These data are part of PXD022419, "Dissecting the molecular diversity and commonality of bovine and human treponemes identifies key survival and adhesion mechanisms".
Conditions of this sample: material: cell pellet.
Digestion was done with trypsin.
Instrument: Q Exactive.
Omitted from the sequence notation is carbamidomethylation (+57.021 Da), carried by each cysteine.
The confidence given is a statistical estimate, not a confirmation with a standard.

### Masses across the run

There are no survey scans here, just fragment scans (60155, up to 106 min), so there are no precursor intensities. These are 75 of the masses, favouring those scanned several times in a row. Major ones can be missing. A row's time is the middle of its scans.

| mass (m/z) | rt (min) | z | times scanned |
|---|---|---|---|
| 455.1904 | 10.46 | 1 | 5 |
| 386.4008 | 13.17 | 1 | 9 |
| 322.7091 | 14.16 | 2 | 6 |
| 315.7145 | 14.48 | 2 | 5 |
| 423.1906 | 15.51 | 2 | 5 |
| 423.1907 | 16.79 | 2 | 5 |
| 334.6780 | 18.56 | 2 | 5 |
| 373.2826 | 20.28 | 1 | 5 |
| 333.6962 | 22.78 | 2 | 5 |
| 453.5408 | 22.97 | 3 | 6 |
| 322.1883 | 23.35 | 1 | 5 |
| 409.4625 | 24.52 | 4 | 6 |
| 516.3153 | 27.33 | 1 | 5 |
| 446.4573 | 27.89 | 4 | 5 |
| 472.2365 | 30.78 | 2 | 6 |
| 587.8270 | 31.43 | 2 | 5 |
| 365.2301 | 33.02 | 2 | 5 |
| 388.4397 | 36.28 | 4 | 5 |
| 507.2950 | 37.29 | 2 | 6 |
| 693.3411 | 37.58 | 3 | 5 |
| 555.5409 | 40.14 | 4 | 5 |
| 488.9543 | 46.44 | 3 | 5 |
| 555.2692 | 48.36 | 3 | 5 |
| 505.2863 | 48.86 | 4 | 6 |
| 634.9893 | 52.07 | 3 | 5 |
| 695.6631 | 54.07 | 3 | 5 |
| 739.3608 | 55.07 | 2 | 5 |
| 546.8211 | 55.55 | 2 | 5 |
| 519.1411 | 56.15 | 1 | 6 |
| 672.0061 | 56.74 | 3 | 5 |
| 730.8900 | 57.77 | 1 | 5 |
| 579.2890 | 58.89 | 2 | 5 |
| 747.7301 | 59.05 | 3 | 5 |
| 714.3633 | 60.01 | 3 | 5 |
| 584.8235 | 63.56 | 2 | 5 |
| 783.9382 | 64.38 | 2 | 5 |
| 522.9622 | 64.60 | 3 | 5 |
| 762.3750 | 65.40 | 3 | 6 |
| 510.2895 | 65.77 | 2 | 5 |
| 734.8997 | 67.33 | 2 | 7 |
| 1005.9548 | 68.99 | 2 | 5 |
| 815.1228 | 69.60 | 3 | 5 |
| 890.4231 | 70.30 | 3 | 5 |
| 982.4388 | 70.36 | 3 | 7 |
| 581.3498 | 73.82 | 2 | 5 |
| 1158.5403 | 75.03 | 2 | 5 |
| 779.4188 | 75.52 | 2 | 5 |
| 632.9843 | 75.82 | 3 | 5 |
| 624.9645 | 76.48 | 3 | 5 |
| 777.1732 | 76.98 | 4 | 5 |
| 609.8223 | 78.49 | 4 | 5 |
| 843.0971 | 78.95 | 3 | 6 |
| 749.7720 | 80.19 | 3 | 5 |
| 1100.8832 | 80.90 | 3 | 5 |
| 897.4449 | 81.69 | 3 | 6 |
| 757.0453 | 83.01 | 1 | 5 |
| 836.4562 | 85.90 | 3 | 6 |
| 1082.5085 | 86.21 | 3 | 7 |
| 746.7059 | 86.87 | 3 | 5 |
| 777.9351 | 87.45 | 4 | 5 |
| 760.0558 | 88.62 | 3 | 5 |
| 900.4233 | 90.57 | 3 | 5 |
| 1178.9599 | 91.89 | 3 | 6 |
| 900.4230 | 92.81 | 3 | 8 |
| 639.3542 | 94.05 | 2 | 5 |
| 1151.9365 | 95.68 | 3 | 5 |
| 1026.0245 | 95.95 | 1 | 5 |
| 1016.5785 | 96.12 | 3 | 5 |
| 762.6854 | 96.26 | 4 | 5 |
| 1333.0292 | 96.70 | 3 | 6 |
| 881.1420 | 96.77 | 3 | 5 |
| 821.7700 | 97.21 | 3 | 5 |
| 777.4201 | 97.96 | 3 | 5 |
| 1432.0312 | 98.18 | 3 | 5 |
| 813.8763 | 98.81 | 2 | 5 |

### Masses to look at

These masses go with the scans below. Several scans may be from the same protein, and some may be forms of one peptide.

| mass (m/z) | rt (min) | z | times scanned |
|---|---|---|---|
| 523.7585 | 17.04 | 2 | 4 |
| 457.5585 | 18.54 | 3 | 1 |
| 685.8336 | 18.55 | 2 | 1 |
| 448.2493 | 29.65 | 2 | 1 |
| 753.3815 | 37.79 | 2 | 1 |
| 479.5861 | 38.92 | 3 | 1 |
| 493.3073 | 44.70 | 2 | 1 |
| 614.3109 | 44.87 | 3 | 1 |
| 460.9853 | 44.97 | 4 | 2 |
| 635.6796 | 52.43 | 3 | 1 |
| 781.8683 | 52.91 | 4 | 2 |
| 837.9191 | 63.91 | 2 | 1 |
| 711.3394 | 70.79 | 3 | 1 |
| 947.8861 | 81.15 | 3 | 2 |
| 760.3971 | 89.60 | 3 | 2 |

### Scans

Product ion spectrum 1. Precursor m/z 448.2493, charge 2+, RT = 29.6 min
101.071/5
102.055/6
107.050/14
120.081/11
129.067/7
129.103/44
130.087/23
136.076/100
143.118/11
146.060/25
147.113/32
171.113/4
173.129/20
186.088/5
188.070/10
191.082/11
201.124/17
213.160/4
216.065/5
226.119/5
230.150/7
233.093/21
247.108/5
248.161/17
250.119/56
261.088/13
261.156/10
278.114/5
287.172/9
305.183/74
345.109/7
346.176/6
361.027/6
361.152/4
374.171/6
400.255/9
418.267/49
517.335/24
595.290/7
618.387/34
ID: NYTVIGTK [secure]
Source protein: Gfo/Idh/MocA family oxidoreductase (FUT82_16475, A0AAE6IW30, Treponema phagedenis)
Fragment matches: y1-H2O 129.103, y1-NH3 130.087, imm. Y 136.076, IG-CO internal 143.118, y1 147.113, IG internal 171.113, y4-NH3²⁺ 201.124, VI internal 213.160, y2-H2O 230.150, y2 248.161, a2 250.119, b2-NH3 261.088, b2 278.114, y3-H2O 287.172, y3 305.183, b3-H2O 361.152, y4-H2O 400.255, y4 418.267, y5 517.335, y6 618.387

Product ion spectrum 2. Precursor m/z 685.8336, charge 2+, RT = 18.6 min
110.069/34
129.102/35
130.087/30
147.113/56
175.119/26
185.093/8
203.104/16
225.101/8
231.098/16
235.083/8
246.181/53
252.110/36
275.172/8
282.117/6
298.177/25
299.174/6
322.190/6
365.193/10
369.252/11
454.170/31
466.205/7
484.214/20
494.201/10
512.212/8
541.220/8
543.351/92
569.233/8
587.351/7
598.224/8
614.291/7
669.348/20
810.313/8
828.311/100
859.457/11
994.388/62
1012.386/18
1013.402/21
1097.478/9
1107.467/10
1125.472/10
ID: TEGSHGGSDPSIVK [secure]
Source protein: Gfo/Idh/MocA family oxidoreductase (FUT82_16475, A0AAE6IW30, Treponema phagedenis)
Fragment matches: imm. H 110.069, y1-H2O 129.102, y1-NH3 130.087, y1 147.113, PS internal 185.093, a2 203.104, SH internal 225.101, b2 231.098, y2 246.181, HGG internal 252.110, PSI internal 298.177, a5 484.214, b5-H2O 494.201, b5 512.212, y5 543.351, b6 569.233, b9 828.311, y9 859.457, b11-H2O 994.388, b12-H2O 1107.467, b12 1125.472

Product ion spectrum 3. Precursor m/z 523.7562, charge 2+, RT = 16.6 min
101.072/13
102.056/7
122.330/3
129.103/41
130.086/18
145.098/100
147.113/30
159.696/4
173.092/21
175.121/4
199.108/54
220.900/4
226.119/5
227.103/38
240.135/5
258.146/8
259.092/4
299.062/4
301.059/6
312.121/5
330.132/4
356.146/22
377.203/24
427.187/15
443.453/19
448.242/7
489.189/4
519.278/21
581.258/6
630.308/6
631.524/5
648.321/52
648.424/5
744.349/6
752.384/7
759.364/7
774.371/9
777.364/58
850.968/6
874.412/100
ID: TAPEEAATEK [secure]
Source protein: DUF3100 domain-containing protein (FUT82_06715, A0A0B7GQI6, Treponema phagedenis)
Fragment matches: imm. E 102.056, y1-H2O 129.103, y1-NH3 130.086, a2 145.098, y1 147.113, b2 173.092, PE-CO internal 199.108, PE internal 227.103, y2-H2O 258.146, EE internal 259.092, EEA-H2O internal 312.121, EEA internal 330.132, PEE internal 356.146, y3 377.203, APEE internal 427.187, y4 448.242, y5 519.278, b6-H2O 581.258, y6-H2O 630.308, y6 648.321, y7 777.364, y8 874.412

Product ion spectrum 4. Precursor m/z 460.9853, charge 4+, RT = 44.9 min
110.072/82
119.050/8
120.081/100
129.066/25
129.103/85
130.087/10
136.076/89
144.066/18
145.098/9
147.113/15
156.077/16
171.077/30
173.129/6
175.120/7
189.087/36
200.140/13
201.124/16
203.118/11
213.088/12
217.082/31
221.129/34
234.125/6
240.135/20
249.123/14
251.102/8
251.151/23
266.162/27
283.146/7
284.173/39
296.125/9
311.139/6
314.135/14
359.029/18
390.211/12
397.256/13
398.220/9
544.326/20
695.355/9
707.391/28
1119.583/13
ID: TDTFEKPDTVYFLHK [secure]
Source protein: Gfo/Idh/MocA family oxidoreductase (FUT82_16475, A0AAE6IW30, Treponema phagedenis)
Fragment matches: imm. H 110.072, imm. F 120.081, y1-H2O 129.103, y1-NH3 130.087, imm. Y 136.076, y1 147.113, TV-CO internal 173.129, a2 189.087, TV internal 201.124, PD internal 213.088, b2 217.082, TF-CO internal 221.129, TF internal 249.123, LH internal 251.151, y2-H2O 266.162, YF-CO internal 283.146, y2 284.173, PDT-H2O internal 296.125, YF internal 311.139, PDT internal 314.135, y3 397.256, FLH internal 398.220, y4 544.326, y5 707.391, y9 1119.583

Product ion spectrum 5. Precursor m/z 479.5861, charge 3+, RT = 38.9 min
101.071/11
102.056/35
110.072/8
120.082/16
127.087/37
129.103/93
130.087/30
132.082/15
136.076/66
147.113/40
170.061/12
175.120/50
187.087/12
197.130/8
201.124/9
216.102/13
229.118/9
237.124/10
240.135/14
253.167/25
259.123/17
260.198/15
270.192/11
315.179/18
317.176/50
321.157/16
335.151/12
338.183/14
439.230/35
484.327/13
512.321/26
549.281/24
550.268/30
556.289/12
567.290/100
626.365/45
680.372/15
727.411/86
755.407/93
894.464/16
ID: VWEKNYEEVIK [probable]
Source protein: Putative Se/S carrier protein-like domain-containing protein (TPHV1_150045, A0A0B7GRT9, Treponema phagedenis)
Fragment matches: imm. E 102.056, y1-H2O 129.103, y1-NH3 130.087, imm. Y 136.076, y1 147.113, y2 260.198, y9-H2O²⁺ 567.290, y7 894.464

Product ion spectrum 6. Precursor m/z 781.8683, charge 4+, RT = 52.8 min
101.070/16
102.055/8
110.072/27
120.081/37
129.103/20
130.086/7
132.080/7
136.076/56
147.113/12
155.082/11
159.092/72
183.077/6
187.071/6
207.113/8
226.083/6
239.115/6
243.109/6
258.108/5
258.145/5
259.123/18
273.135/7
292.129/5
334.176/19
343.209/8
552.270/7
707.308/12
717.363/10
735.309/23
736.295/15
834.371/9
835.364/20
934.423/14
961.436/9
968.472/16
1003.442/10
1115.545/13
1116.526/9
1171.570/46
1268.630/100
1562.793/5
ID: QAEGETHVVSFNQENWPPLEDHSFAQK [uncertain]
Source protein: Gfo/Idh/MocA family oxidoreductase (FUT82_16475, A0AAE6IW30, Treponema phagedenis), if the peptide is right
Fragment matches: a1 101.070, imm. E 102.055, imm. H 110.072, imm. F 120.081, y1-H2O 129.103, y1-NH3 130.086, y1 147.113, imm. W 159.092, b2-NH3 183.077, EG internal 187.071, TH internal 239.115, NQ internal 243.109, QE internal 258.108, y2-NH3 258.145, VSF internal 334.176, PPLED internal 552.270, y6 717.363, b7-H2O 735.309, b7-NH3 736.295, b8-H2O 834.371, b8-NH3 835.364, b9-NH3 934.423, y8 961.436, y10 1171.570, y11 1268.630

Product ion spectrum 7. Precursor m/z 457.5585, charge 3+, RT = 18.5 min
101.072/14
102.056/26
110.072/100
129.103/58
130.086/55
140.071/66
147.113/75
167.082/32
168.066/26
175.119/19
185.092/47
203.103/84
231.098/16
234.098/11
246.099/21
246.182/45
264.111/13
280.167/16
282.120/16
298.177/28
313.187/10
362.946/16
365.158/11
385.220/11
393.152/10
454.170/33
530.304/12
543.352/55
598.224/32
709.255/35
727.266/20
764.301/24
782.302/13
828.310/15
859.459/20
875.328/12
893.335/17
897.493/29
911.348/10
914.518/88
Same neutral mass as scan 2, at another charge and at about the same time. The peaks in common include scan 2's b2, b9, y1, y2, y5 and y9.
ID: TEGSHGGSDPSIVK [probable]
Source protein: Gfo/Idh/MocA family oxidoreductase (FUT82_16475, A0AAE6IW30, Treponema phagedenis)
Fragment matches: imm. E 102.056, imm. H 110.072, y1-H2O 129.103, y1-NH3 130.086, y1 147.113, a2 203.103, b2 231.098, y2 246.182, GSH-H2O internal 264.111, PSI-H2O internal 280.167, GSH internal 282.120, PSI internal 298.177, y5 543.352, b9 828.310, y9 859.459

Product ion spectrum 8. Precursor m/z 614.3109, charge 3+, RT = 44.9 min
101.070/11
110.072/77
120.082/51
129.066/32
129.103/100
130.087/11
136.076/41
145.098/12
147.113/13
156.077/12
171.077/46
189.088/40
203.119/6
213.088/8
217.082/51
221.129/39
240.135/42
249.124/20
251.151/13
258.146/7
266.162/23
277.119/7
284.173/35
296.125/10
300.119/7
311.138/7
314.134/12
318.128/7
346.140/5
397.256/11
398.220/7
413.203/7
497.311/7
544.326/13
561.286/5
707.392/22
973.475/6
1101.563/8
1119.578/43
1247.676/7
Same neutral mass as scan 4, at another charge and at about the same time. Recurring here: that scan's b2, y1, y2, y3, y4, y5 and y9.
ID: TDTFEKPDTVYFLHK [secure]
Source protein: Gfo/Idh/MocA family oxidoreductase (FUT82_16475, A0AAE6IW30, Treponema phagedenis)
Fragment matches: imm. H 110.072, imm. F 120.082, y1-H2O 129.103, y1-NH3 130.087, imm. Y 136.076, y1 147.113, a2 189.088, PD internal 213.088, b2 217.082, TF-CO internal 221.129, EK-H2O internal 240.135, TF internal 249.124, LH internal 251.151, EK internal 258.146, y2-H2O 266.162, FE internal 277.119, y2 284.173, PDT-H2O internal 296.125, b3-H2O 300.119, YF internal 311.138, PDT internal 314.134, b3 318.128, y3 397.256, FLH internal 398.220, PDTV internal 413.203, y4 544.326, YFLH internal 561.286, y5 707.392, y9-H2O 1101.563, y9 1119.578, y10 1247.676

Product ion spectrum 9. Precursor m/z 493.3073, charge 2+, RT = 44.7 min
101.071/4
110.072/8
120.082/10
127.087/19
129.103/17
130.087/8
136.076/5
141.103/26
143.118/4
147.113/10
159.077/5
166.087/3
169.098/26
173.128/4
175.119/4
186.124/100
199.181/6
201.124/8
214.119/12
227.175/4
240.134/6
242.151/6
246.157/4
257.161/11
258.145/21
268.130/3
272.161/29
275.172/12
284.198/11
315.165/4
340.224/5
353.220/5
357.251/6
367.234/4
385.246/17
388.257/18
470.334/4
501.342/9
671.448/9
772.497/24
ID: NVTGLLLQK [secure]
Source protein: Gfo/Idh/MocA family oxidoreductase (FUT82_16475, A0AAE6IW30, Treponema phagedenis)
Fragment matches: imm. Q 101.071, y1-H2O 129.103, y1-NH3 130.087, y1 147.113, TG internal 159.077, VT-CO internal 173.128, a2 186.124, LL-CO internal 199.181, VT internal 201.124, b2 214.119, LL internal 227.175, LQ internal 242.151, y2-H2O 257.161, y2-NH3 258.145, TGL internal 272.161, y2 275.172, GLL internal 284.198, b3 315.165, TGLL internal 385.246, y3 388.257, y4 501.342, y6 671.448, y7 772.497

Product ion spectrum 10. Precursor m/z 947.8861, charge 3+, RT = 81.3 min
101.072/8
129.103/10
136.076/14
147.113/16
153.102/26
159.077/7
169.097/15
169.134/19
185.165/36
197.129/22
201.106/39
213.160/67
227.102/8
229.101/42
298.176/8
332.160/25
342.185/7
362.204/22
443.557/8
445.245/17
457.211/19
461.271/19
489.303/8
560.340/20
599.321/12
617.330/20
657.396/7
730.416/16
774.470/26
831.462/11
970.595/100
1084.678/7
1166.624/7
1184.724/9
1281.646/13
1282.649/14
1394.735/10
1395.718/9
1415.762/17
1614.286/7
ID: VLIPAYLTAIGTQSSAATIPVTLAQTIK [probable]
Source protein: Dicarboxylate/amino acid:cation symporter (FUT82_11470, A0A0B7GVS0, Treponema phagedenis)
Fragment matches: imm. Q 101.072, y1-H2O 129.103, imm. Y 136.076, y1 147.113, a2 185.165, b2 213.160, PVT internal 298.176, PAY internal 332.160, IPAY internal 445.245, y4 489.303, y5 560.340, PAYLTA internal 617.330, b6 657.396, y7 774.470, y9 970.595, y11 1184.724
Probable second peptide in the scan: TGIPMIDMFNTLVVSQK (2+), giving b2 159.077, y3 362.204, y4 461.271, y10 1166.624, y11 1281.646, y12 1394.735

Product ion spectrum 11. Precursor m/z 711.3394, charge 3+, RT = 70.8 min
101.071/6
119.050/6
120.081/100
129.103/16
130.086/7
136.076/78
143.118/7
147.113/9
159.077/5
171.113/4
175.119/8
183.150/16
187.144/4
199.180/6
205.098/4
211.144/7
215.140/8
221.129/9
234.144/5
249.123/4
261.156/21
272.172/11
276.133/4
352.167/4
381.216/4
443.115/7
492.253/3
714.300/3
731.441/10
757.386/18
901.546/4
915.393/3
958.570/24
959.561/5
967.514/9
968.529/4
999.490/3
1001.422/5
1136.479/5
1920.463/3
ID: unidentified

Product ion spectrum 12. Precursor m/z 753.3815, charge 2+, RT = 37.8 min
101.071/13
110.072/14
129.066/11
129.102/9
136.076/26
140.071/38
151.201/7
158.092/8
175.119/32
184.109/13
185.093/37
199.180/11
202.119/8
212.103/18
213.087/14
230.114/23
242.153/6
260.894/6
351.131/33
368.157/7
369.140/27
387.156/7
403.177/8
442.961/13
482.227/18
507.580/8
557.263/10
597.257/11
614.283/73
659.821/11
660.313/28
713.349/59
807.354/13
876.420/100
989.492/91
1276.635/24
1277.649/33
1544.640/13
ID: QTSSLLYVGHNMR [secure]
Source protein: Gfo/Idh/MocA family oxidoreductase (FUT82_16475, A0AAE6IW30, Treponema phagedenis)
Fragment matches: a1 101.071, imm. H 110.072, imm. Y 136.076, y1-NH3 158.092, y1 175.119, a2 202.119, b2-H2O 212.103, b2-NH3 213.087, b2 230.114, b4-NH3 387.156, y3-NH3 403.177, y4 557.263, y5-NH3 597.257, y5 614.283, y6 713.349, y7 876.420, y8 989.492, y11 1276.635, y11 13C 1277.649

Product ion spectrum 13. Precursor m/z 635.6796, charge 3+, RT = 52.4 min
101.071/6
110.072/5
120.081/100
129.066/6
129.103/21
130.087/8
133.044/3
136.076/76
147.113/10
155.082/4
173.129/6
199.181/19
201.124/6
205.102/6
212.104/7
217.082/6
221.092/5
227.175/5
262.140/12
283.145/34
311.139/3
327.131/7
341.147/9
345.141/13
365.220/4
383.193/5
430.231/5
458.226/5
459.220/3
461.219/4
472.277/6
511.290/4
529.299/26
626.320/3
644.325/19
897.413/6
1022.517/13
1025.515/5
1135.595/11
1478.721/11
ID: LITVPNEIKSDCGFALK [probable]
Source protein: Putative Se/S carrier protein-like domain-containing protein (TPHV1_150045, A0A0B7GRT9, Treponema phagedenis)
Fragment matches: imm. F 120.081, y1-H2O 129.103, y1-NH3 130.087, imm. C(cam) 133.044, y1 147.113, a2 199.181, b2 227.175, PNE internal 341.147, y8 897.413, y9 1025.515, y13 1478.721

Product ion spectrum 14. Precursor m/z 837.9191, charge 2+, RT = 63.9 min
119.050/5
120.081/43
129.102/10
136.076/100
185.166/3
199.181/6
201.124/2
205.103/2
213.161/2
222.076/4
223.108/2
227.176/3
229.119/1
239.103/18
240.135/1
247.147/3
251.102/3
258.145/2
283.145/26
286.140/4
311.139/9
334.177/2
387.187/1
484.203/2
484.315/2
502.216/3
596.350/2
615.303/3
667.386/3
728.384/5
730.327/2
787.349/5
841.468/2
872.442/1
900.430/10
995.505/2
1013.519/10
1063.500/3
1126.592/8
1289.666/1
ID: IIKEEDIDGIYFYG [secure]
Source protein: Putative Se/S carrier protein-like domain-containing protein (TPHV1_150045, A0A0B7GRT9, Treponema phagedenis)
Fragment matches: imm. F 120.081, imm. Y 136.076, a2 199.181, DI-CO internal 201.124, b2 227.176, DI internal 229.119, y2 239.103, KE-H2O internal 240.135, KE internal 258.145, YF-CO internal 283.145, IDG internal 286.140, YF internal 311.139, GIY internal 334.177, KEE internal 387.187, b4 484.315, KEED internal 502.216, b6 728.384, b7 841.468, b9-H2O 995.505, b9 1013.519, b10 1126.592, b11 1289.666

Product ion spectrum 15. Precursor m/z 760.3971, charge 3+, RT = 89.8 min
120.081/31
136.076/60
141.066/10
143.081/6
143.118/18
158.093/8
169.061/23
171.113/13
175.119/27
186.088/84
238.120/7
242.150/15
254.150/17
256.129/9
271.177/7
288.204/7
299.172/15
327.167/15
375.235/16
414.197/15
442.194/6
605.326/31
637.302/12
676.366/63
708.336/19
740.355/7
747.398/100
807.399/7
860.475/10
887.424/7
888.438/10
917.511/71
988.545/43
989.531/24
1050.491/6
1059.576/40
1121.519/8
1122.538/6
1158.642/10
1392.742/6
ID: ANIDPSAAFYAVAAGIAATESLR [secure]
Source protein: Gfo/Idh/MocA family oxidoreductase (FUT82_16475, A0AAE6IW30, Treponema phagedenis)
Fragment matches: imm. F 120.081, imm. Y 136.076, AA internal 143.081, AV-CO internal 143.118, a2 158.093, b2-NH3 169.061, AV internal 171.113, y1 175.119, b2 186.088, PSA-H2O internal 238.120, AVA internal 242.150, PSA internal 256.129, a3 271.177, y2 288.204, b3 299.172, PSAA internal 327.167, y3 375.235, b4 414.197, y5 605.326, PSAAFY internal 637.302, y6 676.366, b8 740.355, y7 747.398, y8 860.475, b9 887.424, y9 917.511, y10 988.545, b10 1050.491, y11 1059.576, b11 1121.519, y12 1158.642, y14 1392.742

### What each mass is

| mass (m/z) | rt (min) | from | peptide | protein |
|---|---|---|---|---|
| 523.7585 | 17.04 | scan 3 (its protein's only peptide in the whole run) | TAPEEAATEK | DUF3100 domain-containing protein (A0A0B7GQI6) (rests on one peptide) |
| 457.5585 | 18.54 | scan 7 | TEGSHGGSDPSIVK | Gfo/Idh/MocA family oxidoreductase (A0AAE6IW30) |
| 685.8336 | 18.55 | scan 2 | TEGSHGGSDPSIVK | Gfo/Idh/MocA family oxidoreductase (A0AAE6IW30) |
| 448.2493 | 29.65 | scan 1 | NYTVIGTK | Gfo/Idh/MocA family oxidoreductase (A0AAE6IW30) |
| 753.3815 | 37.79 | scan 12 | QTSSLLYVGHNMR | Gfo/Idh/MocA family oxidoreductase (A0AAE6IW30) |
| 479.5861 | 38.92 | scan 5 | VWEKNYEEVIK | Putative Se/S carrier protein-like domain-containing protein (A0A0B7GRT9) |
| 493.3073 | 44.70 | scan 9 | NVTGLLLQK | Gfo/Idh/MocA family oxidoreductase (A0AAE6IW30) |
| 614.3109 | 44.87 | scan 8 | TDTFEKPDTVYFLHK | Gfo/Idh/MocA family oxidoreductase (A0AAE6IW30) |
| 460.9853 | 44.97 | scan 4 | TDTFEKPDTVYFLHK | Gfo/Idh/MocA family oxidoreductase (A0AAE6IW30) |
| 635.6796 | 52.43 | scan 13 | LITVPNEIKSDCGFALK | Putative Se/S carrier protein-like domain-containing protein (A0A0B7GRT9) |
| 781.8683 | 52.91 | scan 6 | QAEGETHVVSFNQENWPPLEDHSFAQK (uncertain) | Gfo/Idh/MocA family oxidoreductase (A0AAE6IW30), if the peptide is right |
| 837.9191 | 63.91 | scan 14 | IIKEEDIDGIYFYG | Putative Se/S carrier protein-like domain-containing protein (A0A0B7GRT9) |
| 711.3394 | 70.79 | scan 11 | unlabelled | - |
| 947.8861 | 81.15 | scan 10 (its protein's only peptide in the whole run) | VLIPAYLTAIGTQSSAATIPVTLAQTIK | Dicarboxylate/amino acid:cation symporter (A0A0B7GVS0) (rests on one peptide) |
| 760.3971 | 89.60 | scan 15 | ANIDPSAAFYAVAAGIAATESLR | Gfo/Idh/MocA family oxidoreductase (A0AAE6IW30) |

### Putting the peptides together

- Scans 1, 2, 4, 7, 8, 9, 12 and 15: 6 peptides of Gfo/Idh/MocA family oxidoreductase (FUT82_16475, A0AAE6IW30, Treponema phagedenis). These scans cover residues 116-128, 174-182, 276-283, 304-332 and 344-366 of its 392 residues. Scan 6 may belong here too.
- Scans 5, 13 and 14: 3 peptides of Putative Se/S carrier protein-like domain-containing protein (TPHV1_150045, A0A0B7GRT9, Treponema phagedenis). These scans cover residues 29-70 of its 70 residues.